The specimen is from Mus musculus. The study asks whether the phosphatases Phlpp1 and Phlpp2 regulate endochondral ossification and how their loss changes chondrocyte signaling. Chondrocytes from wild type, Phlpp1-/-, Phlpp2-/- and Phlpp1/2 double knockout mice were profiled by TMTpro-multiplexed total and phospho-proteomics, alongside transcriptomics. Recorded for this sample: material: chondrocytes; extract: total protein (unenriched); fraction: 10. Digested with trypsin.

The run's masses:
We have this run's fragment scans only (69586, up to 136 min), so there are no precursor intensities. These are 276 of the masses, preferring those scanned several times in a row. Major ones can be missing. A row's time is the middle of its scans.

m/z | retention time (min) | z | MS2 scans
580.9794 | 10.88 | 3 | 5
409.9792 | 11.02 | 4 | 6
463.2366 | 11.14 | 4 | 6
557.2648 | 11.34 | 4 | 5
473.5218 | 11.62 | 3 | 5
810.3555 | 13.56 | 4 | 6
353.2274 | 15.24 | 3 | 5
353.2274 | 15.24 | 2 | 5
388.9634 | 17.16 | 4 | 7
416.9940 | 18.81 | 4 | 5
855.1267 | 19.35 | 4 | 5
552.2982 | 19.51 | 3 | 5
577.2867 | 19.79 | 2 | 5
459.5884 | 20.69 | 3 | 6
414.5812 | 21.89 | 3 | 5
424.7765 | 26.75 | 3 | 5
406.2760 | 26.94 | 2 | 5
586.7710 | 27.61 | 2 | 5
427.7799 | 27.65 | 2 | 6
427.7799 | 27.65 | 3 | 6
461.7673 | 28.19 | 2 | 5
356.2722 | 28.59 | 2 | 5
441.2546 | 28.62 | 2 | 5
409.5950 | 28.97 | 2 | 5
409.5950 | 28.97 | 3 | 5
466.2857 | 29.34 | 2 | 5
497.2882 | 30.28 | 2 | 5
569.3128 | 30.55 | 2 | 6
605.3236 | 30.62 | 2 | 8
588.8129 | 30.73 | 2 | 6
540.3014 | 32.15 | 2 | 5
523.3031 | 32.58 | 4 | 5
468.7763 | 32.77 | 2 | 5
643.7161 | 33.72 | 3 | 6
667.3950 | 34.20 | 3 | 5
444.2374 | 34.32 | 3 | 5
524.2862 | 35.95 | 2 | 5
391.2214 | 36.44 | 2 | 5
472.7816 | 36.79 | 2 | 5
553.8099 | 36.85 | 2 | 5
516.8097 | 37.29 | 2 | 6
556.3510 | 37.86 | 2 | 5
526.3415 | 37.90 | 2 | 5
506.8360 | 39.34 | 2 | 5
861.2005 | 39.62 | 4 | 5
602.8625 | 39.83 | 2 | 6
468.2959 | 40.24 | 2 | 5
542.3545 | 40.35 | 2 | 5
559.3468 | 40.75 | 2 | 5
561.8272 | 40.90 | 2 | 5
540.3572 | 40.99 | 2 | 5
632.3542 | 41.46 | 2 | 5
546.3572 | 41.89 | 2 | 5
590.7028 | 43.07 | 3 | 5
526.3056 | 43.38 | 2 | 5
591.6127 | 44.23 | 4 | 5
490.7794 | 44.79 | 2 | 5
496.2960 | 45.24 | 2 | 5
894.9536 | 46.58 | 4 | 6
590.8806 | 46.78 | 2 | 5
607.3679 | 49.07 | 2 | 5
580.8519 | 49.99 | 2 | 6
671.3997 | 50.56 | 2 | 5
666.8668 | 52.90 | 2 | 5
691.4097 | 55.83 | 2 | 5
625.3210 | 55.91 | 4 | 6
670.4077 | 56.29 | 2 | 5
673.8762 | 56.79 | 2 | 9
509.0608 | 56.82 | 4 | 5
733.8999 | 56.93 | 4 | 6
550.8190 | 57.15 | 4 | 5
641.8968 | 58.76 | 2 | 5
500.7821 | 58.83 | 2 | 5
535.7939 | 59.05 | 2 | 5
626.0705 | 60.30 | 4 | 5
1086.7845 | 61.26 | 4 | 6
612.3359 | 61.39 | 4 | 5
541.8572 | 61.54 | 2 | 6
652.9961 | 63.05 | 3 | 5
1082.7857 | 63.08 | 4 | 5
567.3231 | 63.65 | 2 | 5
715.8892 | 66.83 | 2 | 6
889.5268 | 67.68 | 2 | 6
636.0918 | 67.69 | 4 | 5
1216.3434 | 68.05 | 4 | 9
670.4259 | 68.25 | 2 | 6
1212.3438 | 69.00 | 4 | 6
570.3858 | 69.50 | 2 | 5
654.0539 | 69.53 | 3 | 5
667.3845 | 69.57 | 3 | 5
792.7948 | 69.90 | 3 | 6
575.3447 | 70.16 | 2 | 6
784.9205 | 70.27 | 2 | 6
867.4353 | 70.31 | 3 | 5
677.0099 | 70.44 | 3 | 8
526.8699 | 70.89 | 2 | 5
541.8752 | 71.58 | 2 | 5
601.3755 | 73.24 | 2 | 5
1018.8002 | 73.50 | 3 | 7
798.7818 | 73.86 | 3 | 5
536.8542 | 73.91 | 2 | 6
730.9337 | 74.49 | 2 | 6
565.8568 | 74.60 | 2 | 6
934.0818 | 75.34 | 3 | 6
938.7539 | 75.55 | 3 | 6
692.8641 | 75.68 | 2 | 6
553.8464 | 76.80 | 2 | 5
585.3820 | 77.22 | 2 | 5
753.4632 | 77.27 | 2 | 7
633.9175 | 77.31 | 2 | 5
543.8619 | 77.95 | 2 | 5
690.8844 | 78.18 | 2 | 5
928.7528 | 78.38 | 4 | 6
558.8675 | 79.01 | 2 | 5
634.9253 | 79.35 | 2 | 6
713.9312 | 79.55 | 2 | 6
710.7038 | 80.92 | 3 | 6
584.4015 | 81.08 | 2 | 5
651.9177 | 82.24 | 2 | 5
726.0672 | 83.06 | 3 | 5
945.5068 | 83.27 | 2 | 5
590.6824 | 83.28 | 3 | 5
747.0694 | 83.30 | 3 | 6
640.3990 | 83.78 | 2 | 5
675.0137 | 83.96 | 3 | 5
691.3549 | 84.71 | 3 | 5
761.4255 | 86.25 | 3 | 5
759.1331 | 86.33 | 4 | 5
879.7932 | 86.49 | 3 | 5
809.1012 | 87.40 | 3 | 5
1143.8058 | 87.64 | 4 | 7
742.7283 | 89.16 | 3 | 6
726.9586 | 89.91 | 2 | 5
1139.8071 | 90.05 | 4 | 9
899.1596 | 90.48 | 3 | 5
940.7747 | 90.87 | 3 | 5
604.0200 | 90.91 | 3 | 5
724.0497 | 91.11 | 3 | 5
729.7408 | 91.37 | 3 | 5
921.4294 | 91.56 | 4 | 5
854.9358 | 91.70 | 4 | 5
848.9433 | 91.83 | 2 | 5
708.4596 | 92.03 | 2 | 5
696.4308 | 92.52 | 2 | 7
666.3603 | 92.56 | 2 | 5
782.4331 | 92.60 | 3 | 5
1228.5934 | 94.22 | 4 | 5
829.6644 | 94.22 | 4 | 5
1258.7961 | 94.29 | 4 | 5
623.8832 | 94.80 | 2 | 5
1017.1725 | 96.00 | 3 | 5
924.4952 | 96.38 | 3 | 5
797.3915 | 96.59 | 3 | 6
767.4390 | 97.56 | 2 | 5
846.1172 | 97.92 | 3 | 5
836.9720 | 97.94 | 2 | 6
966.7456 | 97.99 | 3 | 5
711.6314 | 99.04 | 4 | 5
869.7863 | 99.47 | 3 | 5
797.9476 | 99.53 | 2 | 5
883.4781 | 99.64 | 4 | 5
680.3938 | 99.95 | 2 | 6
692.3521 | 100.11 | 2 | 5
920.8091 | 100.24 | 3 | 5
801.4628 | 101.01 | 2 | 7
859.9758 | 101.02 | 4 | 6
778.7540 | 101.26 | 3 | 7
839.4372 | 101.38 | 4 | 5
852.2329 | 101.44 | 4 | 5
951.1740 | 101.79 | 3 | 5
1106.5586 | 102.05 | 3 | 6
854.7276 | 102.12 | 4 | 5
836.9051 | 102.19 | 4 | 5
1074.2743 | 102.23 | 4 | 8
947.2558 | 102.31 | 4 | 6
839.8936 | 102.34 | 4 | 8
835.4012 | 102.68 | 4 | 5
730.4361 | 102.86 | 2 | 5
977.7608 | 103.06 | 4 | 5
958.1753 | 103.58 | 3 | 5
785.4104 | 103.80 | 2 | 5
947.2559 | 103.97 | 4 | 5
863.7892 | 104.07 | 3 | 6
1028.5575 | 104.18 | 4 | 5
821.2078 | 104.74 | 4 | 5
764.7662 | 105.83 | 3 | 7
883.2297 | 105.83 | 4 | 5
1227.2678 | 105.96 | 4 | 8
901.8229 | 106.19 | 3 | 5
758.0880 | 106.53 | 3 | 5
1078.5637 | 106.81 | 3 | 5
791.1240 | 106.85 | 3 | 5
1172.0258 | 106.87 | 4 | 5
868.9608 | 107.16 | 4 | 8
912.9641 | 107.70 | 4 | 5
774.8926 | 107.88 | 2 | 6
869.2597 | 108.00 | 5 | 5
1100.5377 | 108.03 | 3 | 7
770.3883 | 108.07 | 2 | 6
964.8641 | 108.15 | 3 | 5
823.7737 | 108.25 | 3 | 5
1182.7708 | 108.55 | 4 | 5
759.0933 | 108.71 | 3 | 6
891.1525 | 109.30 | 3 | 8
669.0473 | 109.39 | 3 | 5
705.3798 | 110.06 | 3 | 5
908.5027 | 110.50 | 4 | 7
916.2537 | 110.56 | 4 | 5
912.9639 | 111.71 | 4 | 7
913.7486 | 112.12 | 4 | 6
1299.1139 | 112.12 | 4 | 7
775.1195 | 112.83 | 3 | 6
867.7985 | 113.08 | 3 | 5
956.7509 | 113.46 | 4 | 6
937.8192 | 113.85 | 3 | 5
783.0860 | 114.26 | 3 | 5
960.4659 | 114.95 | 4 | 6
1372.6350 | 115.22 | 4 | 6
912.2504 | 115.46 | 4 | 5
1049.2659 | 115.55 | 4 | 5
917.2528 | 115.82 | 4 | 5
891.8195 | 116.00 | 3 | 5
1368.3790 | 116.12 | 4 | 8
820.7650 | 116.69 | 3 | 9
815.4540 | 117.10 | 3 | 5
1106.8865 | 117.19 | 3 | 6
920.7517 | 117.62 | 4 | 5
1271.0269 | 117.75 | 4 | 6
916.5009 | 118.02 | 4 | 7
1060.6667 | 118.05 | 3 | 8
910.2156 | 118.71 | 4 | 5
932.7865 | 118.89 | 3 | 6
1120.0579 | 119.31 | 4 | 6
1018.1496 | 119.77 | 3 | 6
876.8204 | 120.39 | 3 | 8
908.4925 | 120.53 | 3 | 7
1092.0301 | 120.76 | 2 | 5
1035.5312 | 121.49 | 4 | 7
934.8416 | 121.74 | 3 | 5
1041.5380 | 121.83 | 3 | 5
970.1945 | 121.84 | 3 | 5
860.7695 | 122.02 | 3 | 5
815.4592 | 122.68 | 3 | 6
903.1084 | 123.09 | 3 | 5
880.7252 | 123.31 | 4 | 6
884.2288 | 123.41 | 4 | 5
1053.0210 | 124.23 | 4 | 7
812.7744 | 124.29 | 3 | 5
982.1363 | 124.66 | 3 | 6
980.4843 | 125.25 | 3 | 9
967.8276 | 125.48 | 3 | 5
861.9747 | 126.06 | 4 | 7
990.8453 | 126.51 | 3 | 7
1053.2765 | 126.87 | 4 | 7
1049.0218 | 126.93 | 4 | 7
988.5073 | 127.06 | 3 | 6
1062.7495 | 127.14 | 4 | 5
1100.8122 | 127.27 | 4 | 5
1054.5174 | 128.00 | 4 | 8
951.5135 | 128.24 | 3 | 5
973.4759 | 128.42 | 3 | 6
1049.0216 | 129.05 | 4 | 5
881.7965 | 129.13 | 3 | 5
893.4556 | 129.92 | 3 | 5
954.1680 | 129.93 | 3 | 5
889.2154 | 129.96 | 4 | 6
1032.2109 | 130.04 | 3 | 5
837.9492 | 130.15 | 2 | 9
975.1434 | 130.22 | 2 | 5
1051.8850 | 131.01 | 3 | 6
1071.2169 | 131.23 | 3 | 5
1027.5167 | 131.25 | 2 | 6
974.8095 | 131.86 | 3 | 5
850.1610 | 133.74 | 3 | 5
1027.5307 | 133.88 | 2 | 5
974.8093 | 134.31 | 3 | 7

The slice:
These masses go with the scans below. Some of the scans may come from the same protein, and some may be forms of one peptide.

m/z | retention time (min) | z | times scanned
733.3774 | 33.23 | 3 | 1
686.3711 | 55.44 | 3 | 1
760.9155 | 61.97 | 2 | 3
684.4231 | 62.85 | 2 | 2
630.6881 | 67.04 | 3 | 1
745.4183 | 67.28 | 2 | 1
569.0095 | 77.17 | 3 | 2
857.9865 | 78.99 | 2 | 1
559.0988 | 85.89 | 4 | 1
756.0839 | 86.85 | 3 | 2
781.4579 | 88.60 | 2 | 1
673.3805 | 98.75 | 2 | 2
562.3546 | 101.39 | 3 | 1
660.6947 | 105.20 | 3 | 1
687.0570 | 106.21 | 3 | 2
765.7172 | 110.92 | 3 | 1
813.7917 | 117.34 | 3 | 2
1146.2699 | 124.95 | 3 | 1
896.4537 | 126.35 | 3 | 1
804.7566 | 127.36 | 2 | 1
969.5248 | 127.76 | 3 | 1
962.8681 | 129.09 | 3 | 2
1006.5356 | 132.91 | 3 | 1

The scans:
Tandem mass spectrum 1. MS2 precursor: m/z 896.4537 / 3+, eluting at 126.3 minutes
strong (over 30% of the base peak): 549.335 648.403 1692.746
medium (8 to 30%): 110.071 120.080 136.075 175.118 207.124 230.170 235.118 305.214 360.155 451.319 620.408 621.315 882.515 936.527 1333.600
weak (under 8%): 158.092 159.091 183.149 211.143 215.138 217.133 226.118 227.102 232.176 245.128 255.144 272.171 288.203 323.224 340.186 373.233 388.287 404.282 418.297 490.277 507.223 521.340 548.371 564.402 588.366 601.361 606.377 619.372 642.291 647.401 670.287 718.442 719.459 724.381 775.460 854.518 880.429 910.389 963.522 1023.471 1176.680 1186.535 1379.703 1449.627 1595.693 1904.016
Identified fragments: {"648.403": "b(3)", "549.335": "b(2)", "1692.746": "y(13)", "1333.600": "y(10)", "882.515": "b(5)", "120.080": "immonium F", "305.214": "intact tag", "620.408": "a(3)", "136.075": "immonium Y", "235.118": "PH internal", "360.155": "PFD internal", "175.118": "y(1)", "207.124": "PH-CO internal", "110.071": "immonium H", "621.315": "y(5)", "910.389": "y(7)", "1023.471": "y(8)", "183.149": "IP-CO internal", "854.518": "a(5)", "211.143": "IP internal", "1186.535": "y(9)", "217.133": "PF-CO internal", "521.340": "a(2)", "272.171": "y(2)", "1595.693": "y(12)", "158.092": "y(1)-NH3", "490.277": "y(4)", "245.128": "PF internal", "255.144": "y(2)-NH3", "670.287": "PFDFY internal", "507.223": "PFDF internal"}
ID: [TMTpro]-PFVPHIPFDFYLC[Carbamidomethyl]EMAFPR
Confidence in the match: 99%

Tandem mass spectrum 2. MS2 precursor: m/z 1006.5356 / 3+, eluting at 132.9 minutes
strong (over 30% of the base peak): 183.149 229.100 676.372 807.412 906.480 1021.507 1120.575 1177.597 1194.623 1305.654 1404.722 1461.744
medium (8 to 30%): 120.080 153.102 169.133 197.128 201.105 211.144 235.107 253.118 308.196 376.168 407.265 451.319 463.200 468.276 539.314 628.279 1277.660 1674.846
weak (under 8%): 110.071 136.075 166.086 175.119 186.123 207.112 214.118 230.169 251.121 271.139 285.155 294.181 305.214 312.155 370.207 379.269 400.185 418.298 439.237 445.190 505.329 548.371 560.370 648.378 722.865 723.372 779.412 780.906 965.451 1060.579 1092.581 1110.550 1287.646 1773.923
Identified fragments: {"1021.507": "b(6)", "1305.654": "b(9)", "676.372": "b(3)", "1177.597": "b(8)", "1120.575": "b(7)", "229.100": "PM internal", "1461.744": "b(11)", "906.480": "b(5)", "807.412": "b(4)", "1404.722": "b(10)", "183.149": "PI-CO internal", "628.279": "y(5)", "201.105": "PM-CO internal", "211.144": "PI internal", "376.168": "PMF internal", "1674.846": "b(13)", "169.133": "VP-CO internal", "197.128": "VP internal", "120.080": "immonium F", "539.314": "b(2)", "1277.660": "a(9)", "308.196": "PIP internal", "468.276": "b(1)", "235.107": "y(2)-H2O", "407.265": "VPIP internal", "253.118": "y(2)", "463.200": "PMFS internal", "1773.923": "b(14)", "294.181": "PVP internal", "1092.581": "a(7)", "110.071": "immonium H", "648.378": "a(3)", "779.412": "a(4)", "305.214": "intact tag", "214.118": "VN internal", "1287.646": "b(9)-H2O", "439.237": "PLPM internal", "400.185": "y(3)", "370.207": "VGVN internal", "723.372": "b(11)-NH3++ isotope", "166.086": "y(1)", "271.139": "GVN internal", "780.906": "b(12)++", "722.865": "b(11)-NH3++", "285.155": "VGQ internal", "186.123": "VN-CO internal", "136.075": "immonium Y"}
ID: [TMTpro]-YAHMVDVGQVGVNVPIPVPLPMFSF
Confidence in the match: 99%

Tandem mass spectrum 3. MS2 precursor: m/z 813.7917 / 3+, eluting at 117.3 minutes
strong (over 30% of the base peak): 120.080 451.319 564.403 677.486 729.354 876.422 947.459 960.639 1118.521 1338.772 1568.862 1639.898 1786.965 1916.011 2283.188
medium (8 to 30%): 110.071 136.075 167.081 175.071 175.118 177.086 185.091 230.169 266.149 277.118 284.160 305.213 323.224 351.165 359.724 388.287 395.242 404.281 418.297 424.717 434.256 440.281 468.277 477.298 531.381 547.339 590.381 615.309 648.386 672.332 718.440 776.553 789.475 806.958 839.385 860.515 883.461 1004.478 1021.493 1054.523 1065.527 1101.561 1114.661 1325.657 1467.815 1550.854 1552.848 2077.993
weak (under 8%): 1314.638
Identified fragments: {"120.080": "immonium F", "451.319": "y(1)", "729.354": "b(4)", "876.422": "b(5)", "564.403": "y(2)", "677.486": "y(3)", "960.639": "y(6)", "1118.521": "b(8)", "947.459": "b(6)", "136.075": "immonium Y", "305.213": "intact tag", "1004.478": "b(7)", "1054.523": "b(8)-CH4SO", "284.160": "PSV internal", "672.332": "b(3)", "468.277": "b(1)", "266.149": "PSV-H2O internal", "615.309": "b(2)", "185.091": "PS internal", "167.081": "PS-H2O internal", "718.440": "y(10)++", "883.461": "b(6)-CH4SO", "776.553": "y(4)", "440.281": "a(1)", "1314.638": "b(10)-H2O"}
ID: [TMTpro]-YM[Oxidation]GGFAGNITFPSVILK[TMTpro]
Confidence in the match: 99%
Likely interfering peptide: [TMTpro]-ELTEEK[TMTpro]ETAFEFLSSA, charge 3, m/z 813.76; its peaks: y(2) 177.086, b(2) 547.339, b(3) 648.386, b(6) 1338.772, b(7) 1467.815, b(8) 1568.862, b(9) 1639.898, b(10) 1786.965, b(11) 1916.011

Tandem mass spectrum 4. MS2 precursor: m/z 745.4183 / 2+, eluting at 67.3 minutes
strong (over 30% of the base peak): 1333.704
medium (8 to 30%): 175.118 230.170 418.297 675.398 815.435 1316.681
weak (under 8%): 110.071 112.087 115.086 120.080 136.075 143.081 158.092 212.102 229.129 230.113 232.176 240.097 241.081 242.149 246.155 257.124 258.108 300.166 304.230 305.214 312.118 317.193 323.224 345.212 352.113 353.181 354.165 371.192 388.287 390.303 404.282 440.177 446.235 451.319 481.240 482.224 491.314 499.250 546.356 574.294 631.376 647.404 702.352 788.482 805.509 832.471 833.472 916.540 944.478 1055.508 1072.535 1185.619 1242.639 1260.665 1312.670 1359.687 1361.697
Identified fragments: {"175.118": "y(1)", "675.398": "b(3)", "418.297": "b(1)", "815.435": "y(7)", "305.214": "intact tag", "317.193": "y(3)", "1072.535": "y(9)", "546.356": "b(2)", "390.303": "a(1)", "788.482": "b(4)", "158.092": "y(1)-NH3", "371.192": "QEL internal", "944.478": "y(8)", "446.235": "y(4)", "574.294": "y(5)", "353.181": "QEL-H2O internal", "916.540": "b(5)", "702.352": "y(6)", "246.155": "y(2)", "229.129": "y(2)-NH3", "499.250": "QELQ internal", "1055.508": "y(9)-NH3", "300.166": "y(3)-NH3", "647.404": "a(3)", "112.087": "immonium R-NH3"}
ID: [TMTpro]-LQELQQEAAR
Confidence in the match: 99%

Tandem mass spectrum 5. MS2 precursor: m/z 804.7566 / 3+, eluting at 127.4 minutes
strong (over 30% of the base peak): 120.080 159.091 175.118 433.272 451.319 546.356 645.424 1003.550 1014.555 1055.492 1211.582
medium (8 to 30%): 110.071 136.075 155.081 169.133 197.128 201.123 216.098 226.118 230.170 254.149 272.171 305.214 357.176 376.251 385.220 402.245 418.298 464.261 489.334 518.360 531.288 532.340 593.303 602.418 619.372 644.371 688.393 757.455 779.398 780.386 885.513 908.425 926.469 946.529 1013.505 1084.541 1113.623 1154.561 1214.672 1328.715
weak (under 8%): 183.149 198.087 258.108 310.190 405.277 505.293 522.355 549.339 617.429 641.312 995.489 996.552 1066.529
Identified fragments: {"120.080": "immonium F", "1014.555": "y(8)", "175.118": "y(1)", "305.214": "intact tag", "1113.623": "y(9)", "779.398": "b(4)", "418.298": "b(1)", "644.371": "y(5)", "885.513": "y(7)", "532.340": "b(2)", "531.288": "y(4)", "757.455": "y(6)", "619.372": "b(3)", "1013.505": "b(6)", "402.245": "y(3)", "1084.541": "b(7)", "926.469": "b(5)", "1214.672": "y(10)", "1328.715": "y(11)", "357.176": "VEQ internal", "385.220": "y(3)-NH3", "995.489": "b(6)-H2O", "996.552": "y(8)-H2O", "1066.529": "b(7)-H2O"}
ID: [TMTpro]-INSC[Carbamidomethyl]FSANTVEQIIENLR
Confidence in the match: 99%

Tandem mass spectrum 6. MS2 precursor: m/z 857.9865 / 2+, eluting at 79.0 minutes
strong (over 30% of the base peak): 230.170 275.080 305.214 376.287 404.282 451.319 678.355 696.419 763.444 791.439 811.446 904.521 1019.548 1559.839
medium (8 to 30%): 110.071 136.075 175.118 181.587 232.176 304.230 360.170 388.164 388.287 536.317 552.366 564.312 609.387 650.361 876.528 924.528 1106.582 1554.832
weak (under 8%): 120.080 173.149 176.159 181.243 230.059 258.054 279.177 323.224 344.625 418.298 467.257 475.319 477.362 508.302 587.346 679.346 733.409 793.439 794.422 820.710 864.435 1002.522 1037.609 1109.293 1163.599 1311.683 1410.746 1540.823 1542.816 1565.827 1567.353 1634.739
Identified fragments: {"404.282": "b(1)", "305.214": "intact tag", "678.355": "b(3)", "791.439": "b(4)", "696.419": "y(4)", "376.287": "a(1)", "1019.548": "b(6)", "811.446": "y(5)", "451.319": "y(1)", "763.444": "a(4)", "275.080": "C[Carbamidomethyl]N internal", "904.521": "b(5)", "388.164": "C[Carbamidomethyl]NL internal", "609.387": "y(3)", "924.528": "y(6)", "650.361": "a(3)", "564.312": "b(2)", "536.317": "a(2)", "552.366": "y(2)", "1106.582": "b(7)", "876.528": "a(5)", "1037.609": "y(7)", "793.439": "y(5)-H2O", "1311.683": "y(9)", "1002.522": "b(6)-NH3", "794.422": "y(5)-NH3", "1163.599": "b(8)"}
ID: [TMTpro]-VC[Carbamidomethyl]NLIDSGTK[TMTpro]
Confidence in the match: 99%

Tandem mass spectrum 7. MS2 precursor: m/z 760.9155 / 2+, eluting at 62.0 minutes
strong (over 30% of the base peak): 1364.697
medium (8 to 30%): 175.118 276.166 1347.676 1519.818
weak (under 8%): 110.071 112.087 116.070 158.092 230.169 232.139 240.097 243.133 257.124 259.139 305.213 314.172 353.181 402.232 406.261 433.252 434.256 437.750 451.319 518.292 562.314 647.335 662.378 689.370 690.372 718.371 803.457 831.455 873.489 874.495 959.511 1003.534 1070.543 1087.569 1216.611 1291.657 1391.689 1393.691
Identified fragments: {"276.166": "y(2)", "175.118": "y(1)", "1087.569": "y(9)", "518.292": "y(4)", "690.372": "b(3)", "1003.534": "b(6)", "718.371": "y(6)", "434.256": "b(1)", "831.455": "y(7)", "158.092": "y(1)-NH3", "803.457": "b(4)", "959.511": "y(8)", "562.314": "b(2)", "259.139": "y(2)-NH3", "305.213": "intact tag", "647.335": "y(5)", "874.495": "b(5)", "406.261": "a(1)", "1070.543": "y(9)-NH3", "314.172": "LAE internal", "662.378": "a(3)", "112.087": "immonium R-NH3"}
ID: [TMTpro]-EQQLAEIETR
Confidence in the match: 99%

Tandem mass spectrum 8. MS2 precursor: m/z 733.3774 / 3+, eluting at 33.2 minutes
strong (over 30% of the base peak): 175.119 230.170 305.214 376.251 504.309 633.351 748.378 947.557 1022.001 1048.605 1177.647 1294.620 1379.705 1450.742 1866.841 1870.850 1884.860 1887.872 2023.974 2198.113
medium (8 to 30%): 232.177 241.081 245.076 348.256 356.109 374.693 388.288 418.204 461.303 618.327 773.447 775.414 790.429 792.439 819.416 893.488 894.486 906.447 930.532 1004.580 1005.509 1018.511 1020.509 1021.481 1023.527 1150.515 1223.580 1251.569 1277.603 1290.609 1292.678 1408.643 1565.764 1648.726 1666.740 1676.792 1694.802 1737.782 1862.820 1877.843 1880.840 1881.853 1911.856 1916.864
Identified fragments: {"175.119": "y(1)", "947.557": "y(5)", "1177.647": "y(7)", "748.378": "b(4)", "1450.742": "y(10)", "376.251": "b(1)", "504.309": "b(2)", "305.214": "intact tag", "1048.605": "y(6)", "633.351": "b(3)", "1379.705": "y(9)", "2198.113": "precursor", "348.256": "a(1)", "819.416": "b(5)", "930.532": "y(5)-NH3", "1021.481": "b(7)", "1565.764": "y(11)", "1694.802": "y(12)", "1150.515": "b(8)", "418.204": "y(3)", "773.447": "PK[TMTpro]QD internal", "1251.569": "b(9)", "245.076": "ED internal", "1292.678": "y(8)", "906.447": "b(6)", "1676.792": "y(12)-H2O"}
ID: [TMTpro]-AQEDASDETPK[TMTpro]QDR
Confidence in the match: 99%

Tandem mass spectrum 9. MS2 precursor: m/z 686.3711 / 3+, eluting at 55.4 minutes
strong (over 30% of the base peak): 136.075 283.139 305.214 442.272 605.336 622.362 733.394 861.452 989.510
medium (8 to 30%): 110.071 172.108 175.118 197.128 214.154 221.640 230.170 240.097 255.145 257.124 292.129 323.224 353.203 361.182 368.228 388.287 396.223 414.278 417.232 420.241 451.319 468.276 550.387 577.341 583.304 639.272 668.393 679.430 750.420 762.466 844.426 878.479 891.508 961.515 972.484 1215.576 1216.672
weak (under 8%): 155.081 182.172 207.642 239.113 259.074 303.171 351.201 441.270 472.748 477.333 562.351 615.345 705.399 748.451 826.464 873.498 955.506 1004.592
Identified fragments: {"442.272": "b(1)", "733.394": "b(3)", "861.452": "b(4)", "605.336": "b(2)", "136.075": "immonium Y", "989.510": "b(5)", "305.214": "intact tag", "414.278": "a(1)", "891.508": "y(5)-CH4SO", "550.387": "y(2)", "762.466": "y(4)-CH4SO", "972.484": "b(5)-NH3", "679.430": "y(3)", "577.341": "a(2)", "961.515": "a(5)", "844.426": "b(4)-NH3", "110.071": "immonium H", "257.124": "QQ internal", "221.640": "b(1)++", "292.129": "YQ internal", "826.464": "y(4)", "303.171": "b(2)++", "562.351": "EK[TMTpro] internal", "1004.592": "y(6)-CH4SO", "955.506": "y(5)", "705.399": "a(3)"}
ID: [TMTpro]-HYQQQIEM[Oxidation]EK[TMTpro]V
Confidence in the match: 99%

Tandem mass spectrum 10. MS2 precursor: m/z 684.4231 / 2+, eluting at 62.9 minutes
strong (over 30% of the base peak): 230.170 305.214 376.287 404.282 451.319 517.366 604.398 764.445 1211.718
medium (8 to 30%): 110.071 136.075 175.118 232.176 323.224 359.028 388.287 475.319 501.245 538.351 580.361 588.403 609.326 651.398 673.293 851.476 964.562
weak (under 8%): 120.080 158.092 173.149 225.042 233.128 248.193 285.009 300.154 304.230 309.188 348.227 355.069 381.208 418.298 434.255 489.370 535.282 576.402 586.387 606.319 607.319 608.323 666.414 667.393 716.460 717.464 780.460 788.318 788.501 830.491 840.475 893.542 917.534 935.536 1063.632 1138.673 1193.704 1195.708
Identified fragments: {"404.282": "b(1)", "305.214": "intact tag", "764.445": "y(4)", "376.287": "a(1)", "451.319": "y(1)", "604.398": "b(3)", "517.366": "b(2)", "851.476": "y(5)", "538.351": "y(2)", "964.562": "y(6)", "576.402": "a(3)", "830.491": "b(5)", "586.387": "b(3)-H2O", "667.393": "y(3)", "489.370": "a(2)"}
ID: [TMTpro]-VLSPESK[TMTpro]
Confidence in the match: 99%

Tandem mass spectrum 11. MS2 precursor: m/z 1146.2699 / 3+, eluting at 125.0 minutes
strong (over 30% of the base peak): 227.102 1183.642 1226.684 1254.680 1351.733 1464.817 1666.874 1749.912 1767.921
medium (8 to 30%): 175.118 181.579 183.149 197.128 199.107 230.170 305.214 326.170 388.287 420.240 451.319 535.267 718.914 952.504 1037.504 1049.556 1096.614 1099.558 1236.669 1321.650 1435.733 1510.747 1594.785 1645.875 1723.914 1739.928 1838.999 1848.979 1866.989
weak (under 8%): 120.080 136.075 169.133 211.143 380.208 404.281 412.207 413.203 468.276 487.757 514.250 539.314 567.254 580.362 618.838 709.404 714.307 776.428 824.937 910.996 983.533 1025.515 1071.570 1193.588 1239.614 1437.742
Identified fragments: {"1645.875": "y(15)", "1037.504": "b(6)", "305.214": "intact tag", "1321.650": "b(9)", "1435.733": "y(13)", "175.118": "y(1)", "468.276": "b(1)", "1193.588": "b(8)", "539.314": "b(2)", "120.080": "immonium F", "136.075": "immonium Y", "1239.614": "y(11)", "412.207": "b(4)++"}
ID: [TMTpro]-YAHM[Oxidation]VDVGQVGVNVPIPVPLPMFSFTGSR at M+2
Confidence in the match: 75%
Alternative assignments: [TMTpro]-YAH[Oxidation]MVDVGQVGVNVPIPVPLPMFSFTGSR at M+2 (10%); [TMTpro]-YAHM[Oxidation]VDVGQVGVN[Deamidated]VPIPVPLPMFSFTGSR at M+1 (5%)

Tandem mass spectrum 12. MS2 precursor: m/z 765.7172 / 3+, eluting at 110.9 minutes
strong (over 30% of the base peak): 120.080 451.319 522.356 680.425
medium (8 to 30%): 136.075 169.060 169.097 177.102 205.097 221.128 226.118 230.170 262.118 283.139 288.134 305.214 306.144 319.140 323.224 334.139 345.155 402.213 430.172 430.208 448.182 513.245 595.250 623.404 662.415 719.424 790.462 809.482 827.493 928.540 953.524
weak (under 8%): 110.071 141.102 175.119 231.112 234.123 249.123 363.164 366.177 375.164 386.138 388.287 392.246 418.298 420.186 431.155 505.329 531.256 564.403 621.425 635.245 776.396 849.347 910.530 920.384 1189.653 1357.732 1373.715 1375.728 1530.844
Identified fragments: {"120.080": "immonium F", "451.319": "y(1)", "680.425": "y(4)", "522.356": "y(2)", "662.415": "y(4)-H2O", "827.493": "y(5)", "177.102": "GF-CO internal", "306.144": "a(3)", "262.118": "FN internal", "334.139": "b(3)", "623.404": "y(3)", "595.250": "b(5)", "319.140": "GFN internal", "283.139": "PAGG internal", "430.172": "b(4)-H2O", "305.214": "intact tag", "448.182": "b(4)", "205.097": "GF internal", "928.540": "y(6)", "430.208": "PAGGF internal", "226.118": "GAP internal", "809.482": "y(5)-H2O", "221.128": "FT-CO internal", "169.097": "AP internal", "169.060": "b(2)-H2O", "505.329": "y(2)-NH3", "920.384": "b(10)-H2O", "234.123": "FN-CO internal", "363.164": "FGGT internal", "531.256": "PAGGFT internal", "910.530": "y(6)-H2O", "249.123": "FT internal", "141.102": "AP-CO internal", "849.347": "b(9)-H2O", "420.186": "a(4)", "231.112": "FT-H2O internal", "1189.653": "y(9)", "431.155": "b(4)-NH3", "1357.732": "y(11)", "635.245": "b(6)-NH3"}
ID: [Acetyl]-SGFNFGGTGAPAGGFTFGTAK[TMTpro]
Confidence in the match: 99%

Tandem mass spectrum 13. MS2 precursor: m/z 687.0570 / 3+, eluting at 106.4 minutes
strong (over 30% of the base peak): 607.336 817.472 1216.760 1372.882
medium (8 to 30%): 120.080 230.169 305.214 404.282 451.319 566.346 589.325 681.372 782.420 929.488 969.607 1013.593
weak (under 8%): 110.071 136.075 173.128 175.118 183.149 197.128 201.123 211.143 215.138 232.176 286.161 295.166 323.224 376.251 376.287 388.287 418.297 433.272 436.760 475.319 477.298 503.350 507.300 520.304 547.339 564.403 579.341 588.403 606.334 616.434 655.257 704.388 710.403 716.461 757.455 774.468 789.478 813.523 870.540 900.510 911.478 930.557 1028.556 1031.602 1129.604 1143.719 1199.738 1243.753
Identified fragments: {"817.472": "b(6)", "607.336": "b(4)", "451.319": "y(1)", "589.325": "b(4)-H2O", "929.488": "y(5)", "782.420": "y(4)", "681.372": "y(3)", "305.214": "intact tag", "120.080": "immonium F", "566.346": "y(2)", "1013.593": "b(8)-H2O", "704.388": "b(5)", "789.478": "a(6)", "1031.602": "b(8)", "520.304": "b(3)", "183.149": "PL-CO internal", "211.143": "PL internal", "930.557": "b(7)", "173.128": "TV-CO internal", "433.272": "b(2)", "197.128": "IT-H2O internal", "201.123": "TV internal", "579.341": "a(4)", "1028.556": "y(6)", "911.478": "y(5)-H2O", "215.138": "IT internal", "1129.604": "y(7)"}
ID: [TMTpro]-GASSPLITVFTDDK[TMTpro]
Confidence in the match: 99%

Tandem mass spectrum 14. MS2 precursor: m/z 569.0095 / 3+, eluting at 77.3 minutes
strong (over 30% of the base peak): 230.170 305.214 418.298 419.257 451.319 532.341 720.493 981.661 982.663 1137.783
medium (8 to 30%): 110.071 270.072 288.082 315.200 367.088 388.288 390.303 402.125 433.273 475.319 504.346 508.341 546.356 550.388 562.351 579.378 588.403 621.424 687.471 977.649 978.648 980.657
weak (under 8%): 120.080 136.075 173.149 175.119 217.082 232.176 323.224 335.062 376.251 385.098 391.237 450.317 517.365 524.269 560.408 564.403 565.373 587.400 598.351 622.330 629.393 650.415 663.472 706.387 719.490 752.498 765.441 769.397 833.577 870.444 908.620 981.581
Identified fragments: {"532.341": "b(2)", "451.319": "y(1)", "419.257": "b(1)", "305.214": "intact tag", "504.346": "a(2)", "562.351": "y(2)-NH3", "579.378": "y(2)", "524.269": "PPLTD internal", "650.415": "y(3)", "765.441": "y(4)", "629.393": "b(3)"}
ID: [TMTpro]-NLPPLTDAQK[TMTpro]
Confidence in the match: 99%

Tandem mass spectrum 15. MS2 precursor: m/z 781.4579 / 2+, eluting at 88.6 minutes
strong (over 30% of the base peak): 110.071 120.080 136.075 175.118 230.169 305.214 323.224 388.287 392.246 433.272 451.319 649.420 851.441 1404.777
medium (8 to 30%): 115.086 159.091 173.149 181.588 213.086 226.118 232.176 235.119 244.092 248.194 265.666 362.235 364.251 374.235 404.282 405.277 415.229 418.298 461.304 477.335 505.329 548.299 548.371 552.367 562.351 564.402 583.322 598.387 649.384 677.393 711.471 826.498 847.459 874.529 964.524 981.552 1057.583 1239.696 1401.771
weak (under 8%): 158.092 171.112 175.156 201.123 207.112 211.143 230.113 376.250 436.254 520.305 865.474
Identified fragments: {"305.214": "intact tag", "851.441": "b(6)", "392.246": "b(1)", "120.080": "immonium F", "711.471": "y(3)", "598.387": "y(2)", "562.351": "b(3)", "505.329": "b(2)", "964.524": "b(7)", "364.251": "a(1)", "1057.583": "y(7)", "826.498": "y(4)", "477.335": "a(2)", "649.384": "b(4)"}
ID: [TMTpro]-SLGSSDLK[TMTpro]F
Confidence in the match: 99%

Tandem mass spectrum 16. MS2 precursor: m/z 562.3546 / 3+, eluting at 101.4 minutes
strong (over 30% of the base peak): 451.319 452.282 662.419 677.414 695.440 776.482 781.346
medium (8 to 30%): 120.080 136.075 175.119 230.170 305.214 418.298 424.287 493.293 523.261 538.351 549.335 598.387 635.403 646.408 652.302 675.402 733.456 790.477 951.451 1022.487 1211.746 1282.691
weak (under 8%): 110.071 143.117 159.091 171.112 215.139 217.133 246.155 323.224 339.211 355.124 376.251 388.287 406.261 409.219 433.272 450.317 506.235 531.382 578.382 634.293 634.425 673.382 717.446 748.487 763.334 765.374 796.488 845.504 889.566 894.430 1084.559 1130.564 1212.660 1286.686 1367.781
Identified fragments: {"677.414": "b(4)", "695.440": "y(3)", "776.482": "b(5)", "451.319": "y(1)", "598.387": "y(2)", "305.214": "intact tag", "120.080": "immonium F", "493.293": "b(2)", "796.488": "y(4)", "748.487": "a(5)", "406.261": "b(1)", "889.566": "b(6)", "578.382": "a(3)"}
ID: [TMTpro]-TSIAVITPFK[TMTpro]
Confidence in the match: 99%

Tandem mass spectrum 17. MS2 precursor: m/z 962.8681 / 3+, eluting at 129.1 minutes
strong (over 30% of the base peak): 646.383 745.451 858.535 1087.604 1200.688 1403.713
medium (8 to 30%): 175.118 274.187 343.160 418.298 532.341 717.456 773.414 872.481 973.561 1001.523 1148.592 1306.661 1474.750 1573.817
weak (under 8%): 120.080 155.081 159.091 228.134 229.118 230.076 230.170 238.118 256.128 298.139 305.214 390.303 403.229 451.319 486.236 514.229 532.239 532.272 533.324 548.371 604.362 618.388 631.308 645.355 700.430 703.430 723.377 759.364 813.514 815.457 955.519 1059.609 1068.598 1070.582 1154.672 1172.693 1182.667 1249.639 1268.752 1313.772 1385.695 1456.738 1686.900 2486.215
Identified fragments: {"745.451": "b(4)", "1403.713": "y(12)", "646.383": "b(3)", "1200.688": "b(8)", "1087.604": "b(7)", "858.535": "b(5)", "1573.817": "y(14)", "973.561": "b(6)", "1474.750": "y(13)", "717.456": "a(4)", "872.481": "y(7)", "343.160": "IDN internal", "418.298": "b(1)", "1148.592": "y(9)", "1306.661": "y(11)", "274.187": "y(2)", "1001.523": "y(8)", "532.341": "b(2)", "773.414": "y(6)", "175.118": "y(1)", "532.239": "PGTFE internal", "1249.639": "y(10)", "256.128": "PGT internal", "1686.900": "y(15)", "230.076": "DN internal", "1385.695": "y(12)-H2O", "403.229": "y(3)", "228.134": "NL internal", "532.272": "y(4)", "631.308": "PGTFEV internal", "1182.667": "b(8)-H2O", "305.214": "intact tag", "238.118": "PGT-H2O internal", "1313.772": "b(9)", "120.080": "immonium F", "155.081": "PG internal", "1172.693": "a(8)", "1070.582": "b(7)-NH3", "1456.738": "y(13)-H2O", "229.118": "ID internal", "645.355": "y(5)", "1059.609": "a(7)", "390.303": "a(1)", "618.388": "a(3)"}
ID: [TMTpro]-INNVIDNLIVAPGTFEVQIEEVR
Confidence in the match: 99%

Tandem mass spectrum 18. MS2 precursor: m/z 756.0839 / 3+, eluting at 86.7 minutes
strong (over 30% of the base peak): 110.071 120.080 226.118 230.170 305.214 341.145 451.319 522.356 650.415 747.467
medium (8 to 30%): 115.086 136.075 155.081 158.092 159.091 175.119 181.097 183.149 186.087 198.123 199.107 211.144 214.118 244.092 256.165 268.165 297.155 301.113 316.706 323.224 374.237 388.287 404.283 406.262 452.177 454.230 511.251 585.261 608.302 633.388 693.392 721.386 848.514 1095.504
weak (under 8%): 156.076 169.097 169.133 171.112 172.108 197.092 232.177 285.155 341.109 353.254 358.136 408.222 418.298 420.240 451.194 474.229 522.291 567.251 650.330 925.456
Identified fragments: {"451.319": "y(1)", "747.467": "y(4)", "522.356": "y(2)", "341.145": "DQP internal", "650.415": "y(3)", "226.118": "PGA internal", "305.214": "intact tag", "848.514": "y(5)", "633.388": "y(3)-NH3", "214.118": "b(2)", "374.237": "y(4)++", "511.251": "PGADLG internal", "244.092": "AGD internal", "1095.504": "b(12)", "585.261": "b(6)", "268.165": "LGP internal", "301.113": "GDQ internal", "297.155": "PQA internal", "454.230": "PGADL internal", "197.092": "b(2)-NH3", "358.136": "NAGD internal", "567.251": "b(6)-H2O", "285.155": "b(3)"}
ID: VNAGDQPGADLGPLITPQAK[TMTpro]
Confidence in the match: 90%

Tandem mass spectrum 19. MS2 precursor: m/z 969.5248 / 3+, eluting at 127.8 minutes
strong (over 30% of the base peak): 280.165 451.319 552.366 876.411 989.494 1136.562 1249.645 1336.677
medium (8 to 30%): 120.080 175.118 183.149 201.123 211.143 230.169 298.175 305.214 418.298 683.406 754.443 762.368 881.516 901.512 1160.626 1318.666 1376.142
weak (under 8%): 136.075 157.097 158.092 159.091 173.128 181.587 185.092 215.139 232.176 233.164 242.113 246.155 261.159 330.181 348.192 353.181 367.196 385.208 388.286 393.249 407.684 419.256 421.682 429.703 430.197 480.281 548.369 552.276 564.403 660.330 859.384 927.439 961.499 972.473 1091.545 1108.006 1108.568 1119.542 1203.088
Identified fragments: {"989.494": "b(6)", "876.411": "b(5)", "1136.562": "b(7)", "451.319": "y(1)", "1249.645": "b(8)", "1336.677": "b(9)", "552.366": "y(2)", "280.165": "LSP-H2O internal", "120.080": "immonium F", "683.406": "y(3)", "901.512": "y(5)", "1318.666": "b(9)-H2O", "762.368": "b(4)", "754.443": "y(4)", "298.175": "LSP internal", "305.214": "intact tag", "1160.626": "y(8)", "211.143": "PL internal", "183.149": "PL-CO internal", "201.123": "LS internal", "961.499": "a(6)", "972.473": "b(6)-NH3", "419.256": "b(1)", "348.192": "FLS internal", "157.097": "SP-CO internal", "859.384": "b(5)-NH3", "385.208": "SPLS internal", "261.159": "IF internal", "185.092": "SP internal", "173.128": "LS-CO internal", "1108.568": "a(7)", "330.181": "FLS-H2O internal", "1119.542": "b(7)-NH3", "233.164": "IF-CO internal"}
ID: [TMTpro]-NNNDNIFLSPLSISTAFAMTK[TMTpro]
Confidence in the match: 99%

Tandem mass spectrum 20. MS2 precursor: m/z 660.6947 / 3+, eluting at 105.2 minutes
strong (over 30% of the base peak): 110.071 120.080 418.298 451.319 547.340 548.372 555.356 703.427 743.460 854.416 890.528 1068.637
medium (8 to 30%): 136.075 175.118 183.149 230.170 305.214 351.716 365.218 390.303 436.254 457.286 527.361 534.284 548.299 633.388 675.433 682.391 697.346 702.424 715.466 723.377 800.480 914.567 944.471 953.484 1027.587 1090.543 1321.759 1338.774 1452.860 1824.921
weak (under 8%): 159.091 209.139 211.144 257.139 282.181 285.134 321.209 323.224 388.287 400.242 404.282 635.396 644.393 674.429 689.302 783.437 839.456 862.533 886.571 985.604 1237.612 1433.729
Identified fragments: {"120.080": "immonium F", "418.298": "b(1)", "854.416": "y(8)", "110.071": "immonium H", "890.528": "b(5)", "547.340": "b(2)", "743.460": "b(4)", "953.484": "y(9)", "305.214": "intact tag", "723.377": "y(7)", "390.303": "a(1)", "1090.543": "y(10)", "1027.587": "b(6)", "175.118": "y(1)", "715.466": "a(4)", "862.533": "a(5)", "1433.729": "y(13)", "644.393": "b(3)", "1237.612": "y(11)"}
ID: [TMTpro]-IEPVFHVMGFSVTGR
Confidence in the match: 99%

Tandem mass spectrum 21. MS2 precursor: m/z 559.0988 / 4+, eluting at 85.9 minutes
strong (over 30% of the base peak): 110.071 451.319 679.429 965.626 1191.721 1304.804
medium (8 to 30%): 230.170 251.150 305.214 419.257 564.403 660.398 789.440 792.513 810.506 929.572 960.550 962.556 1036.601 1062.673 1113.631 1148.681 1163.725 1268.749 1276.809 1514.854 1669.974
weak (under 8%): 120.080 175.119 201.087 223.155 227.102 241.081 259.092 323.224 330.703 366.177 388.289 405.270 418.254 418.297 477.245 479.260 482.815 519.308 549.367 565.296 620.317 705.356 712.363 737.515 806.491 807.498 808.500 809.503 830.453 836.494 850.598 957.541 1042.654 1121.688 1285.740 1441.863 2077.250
Identified fragments: {"965.626": "b(3)", "1191.721": "b(5)", "1304.804": "b(6)", "110.071": "immonium H", "451.319": "y(1)", "679.429": "y(3)", "792.513": "y(4)", "564.403": "y(2)", "1062.673": "b(4)", "929.572": "y(5)", "1163.725": "a(5)", "1276.809": "a(6)", "251.150": "LH internal", "1669.974": "b(9)", "1268.749": "y(8)", "305.214": "intact tag", "223.155": "LH-CO internal", "705.356": "PELHLD internal", "737.515": "b(1)", "227.102": "PE internal", "366.177": "HLD internal", "850.598": "b(2)", "479.260": "LHLD internal", "477.245": "PELH internal", "1441.863": "b(7)", "1042.654": "y(6)"}
ID: [TMTpro]-K[TMTpro]LDPELHLDIK[TMTpro]
Confidence in the match: 99%

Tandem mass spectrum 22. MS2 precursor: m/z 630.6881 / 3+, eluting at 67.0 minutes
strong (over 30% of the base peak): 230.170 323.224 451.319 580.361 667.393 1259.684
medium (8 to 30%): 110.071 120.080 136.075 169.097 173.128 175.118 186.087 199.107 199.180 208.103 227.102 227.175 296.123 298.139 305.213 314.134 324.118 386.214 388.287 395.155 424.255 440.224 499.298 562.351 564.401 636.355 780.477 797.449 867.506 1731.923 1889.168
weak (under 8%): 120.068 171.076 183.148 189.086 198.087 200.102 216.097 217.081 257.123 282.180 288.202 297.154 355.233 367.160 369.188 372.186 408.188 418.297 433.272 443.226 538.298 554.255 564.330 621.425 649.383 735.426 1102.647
Identified fragments: {"451.319": "y(1)", "667.393": "y(3)", "580.361": "y(2)", "296.123": "PES-H2O internal", "305.213": "intact tag", "314.134": "PES internal", "199.180": "a(2)", "867.506": "y(5)", "780.477": "y(4)", "298.139": "APE internal", "424.255": "b(4)-H2O", "227.175": "b(2)", "562.351": "y(2)-H2O", "797.449": "b(8)", "355.233": "b(3)", "297.154": "QAP internal", "372.186": "QSVG internal", "257.123": "GQA internal", "649.383": "y(3)-H2O", "538.298": "y(7)-H2O++"}
ID: LLQSVGQAPESISEK[TMTpro]
Confidence in the match: 99%

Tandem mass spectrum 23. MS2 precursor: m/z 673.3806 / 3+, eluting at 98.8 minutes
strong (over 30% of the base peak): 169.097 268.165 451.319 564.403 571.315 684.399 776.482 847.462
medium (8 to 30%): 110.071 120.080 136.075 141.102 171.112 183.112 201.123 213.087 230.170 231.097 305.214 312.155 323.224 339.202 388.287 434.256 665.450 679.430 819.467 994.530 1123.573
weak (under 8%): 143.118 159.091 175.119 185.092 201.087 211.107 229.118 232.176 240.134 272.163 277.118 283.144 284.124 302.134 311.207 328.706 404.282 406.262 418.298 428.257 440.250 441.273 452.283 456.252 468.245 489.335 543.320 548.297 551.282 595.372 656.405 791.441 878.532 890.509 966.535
Identified fragments: {"571.315": "b(2)", "451.319": "y(1)", "684.399": "b(3)", "564.403": "y(2)", "847.462": "b(4)", "434.256": "b(1)", "110.071": "immonium H", "136.075": "immonium Y", "305.214": "intact tag", "120.080": "immonium F", "1123.573": "b(6)", "183.112": "VT-H2O internal", "665.450": "y(3)", "201.123": "VT internal", "819.467": "a(4)", "994.530": "b(5)", "277.118": "FE internal", "543.320": "a(2)", "656.405": "a(3)", "966.535": "a(5)", "406.262": "a(1)", "878.532": "y(5)-NH3"}
ID: [TMTpro]-EHLYFEMVTIK[TMTpro]
Confidence in the match: 99%

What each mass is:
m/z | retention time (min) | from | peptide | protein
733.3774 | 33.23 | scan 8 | [TMTpro]-AQEDASDETPK[TMTpro]QDR | Susd5
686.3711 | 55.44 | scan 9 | [TMTpro]-HYQQQIEM[Oxidation]EK[TMTpro]V | Susd5
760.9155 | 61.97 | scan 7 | [TMTpro]-EQQLAEIETR | Nomo1
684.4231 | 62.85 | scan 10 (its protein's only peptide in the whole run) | [TMTpro]-VLSPESK[TMTpro] | Pdpk1 (rests on one peptide)
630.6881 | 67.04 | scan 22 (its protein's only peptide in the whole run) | LLQSVGQAPESISEK[TMTpro] | Nae1 (rests on one peptide)
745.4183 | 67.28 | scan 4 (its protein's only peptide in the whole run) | [TMTpro]-LQELQQEAAR | Gcc1 (rests on one peptide)
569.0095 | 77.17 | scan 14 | [TMTpro]-NLPPLTDAQK[TMTpro] | Cops7a
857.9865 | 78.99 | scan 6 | [TMTpro]-VC[Carbamidomethyl]NLIDSGTK[TMTpro] | Aldh6a1
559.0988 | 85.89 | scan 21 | [TMTpro]-K[TMTpro]LDPELHLDIK[TMTpro] | Ilf2
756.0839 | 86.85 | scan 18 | VNAGDQPGADLGPLITPQAK[TMTpro] | Aldh6a1
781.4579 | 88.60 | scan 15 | [TMTpro]-SLGSSDLK[TMTpro]F | Hibch
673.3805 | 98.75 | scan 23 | [TMTpro]-EHLYFEMVTIK[TMTpro] | Nomo1
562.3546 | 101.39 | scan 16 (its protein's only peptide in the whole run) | [TMTpro]-TSIAVITPFK[TMTpro] | Nusap1 (rests on one peptide)
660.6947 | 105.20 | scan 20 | [TMTpro]-IEPVFHVMGFSVTGR | Nomo1
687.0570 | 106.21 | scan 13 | [TMTpro]-GASSPLITVFTDDK[TMTpro] | Nomo1
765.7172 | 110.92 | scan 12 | [Acetyl]-SGFNFGGTGAPAGGFTFGTAK[TMTpro] | Nup62
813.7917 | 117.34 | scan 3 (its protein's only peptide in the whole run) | [TMTpro]-YM[Oxidation]GGFAGNITFPSVILK[TMTpro] | Ndufb3 (rests on one peptide)
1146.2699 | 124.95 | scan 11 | [TMTpro]-YAHM[Oxidation]VDVGQVGVNVPIPVPLPMFSFTGSR at M+2 (modification uncertain) | Aldh6a1
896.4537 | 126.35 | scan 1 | [TMTpro]-PFVPHIPFDFYLC[Carbamidomethyl]EMAFPR | Ilf2
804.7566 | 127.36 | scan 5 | [TMTpro]-INSC[Carbamidomethyl]FSANTVEQIIENLR | Hibch
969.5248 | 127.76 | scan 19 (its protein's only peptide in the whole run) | [TMTpro]-NNNDNIFLSPLSISTAFAMTK[TMTpro] | SERPINC1 of Bos taurus, a contaminant (rests on one peptide)
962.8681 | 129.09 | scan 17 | [TMTpro]-INNVIDNLIVAPGTFEVQIEEVR | Ilf2
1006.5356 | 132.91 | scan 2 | [TMTpro]-YAHMVDVGQVGVNVPIPVPLPMFSF | Aldh6a1

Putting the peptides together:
- Scans 1, 17 and 21: 3 peptides of Interleukin enhancer-binding factor 2 (Ilf2, Q9CXY6). These scans cover residues 25-43, 81-103 and 186-196 of its 390 residues.
- Scans 2, 6, 11 and 18: 4 peptides of Methylmalonate-semialdehyde/malonate-semialdehyde dehydrogenase [acylating], mitochondrial (Aldh6a1, Q9EQ20). These scans cover residues 345-364, 367-376 and 460-488 of its 535 residues.
- Scans 5 and 15: 2 peptides of 3-hydroxyisobutyryl-CoA hydrolase, mitochondrial (Hibch, Q8QZS1). These scans cover residues 267-284 and 377-385 of its 385 residues.
- Scans 7, 13, 20 and 23: 4 peptides of BOS complex subunit NOMO1 (Nomo1, Q6GQT9). These scans cover residues 312-326, 374-384, 700-709 and 814-827 of its 1214 residues.
- Scans 8 and 9: 2 peptides of Sushi domain containing 5 (Susd5, G3UW60). These scans cover residues 232-245 and 609-619 of its 619 residues.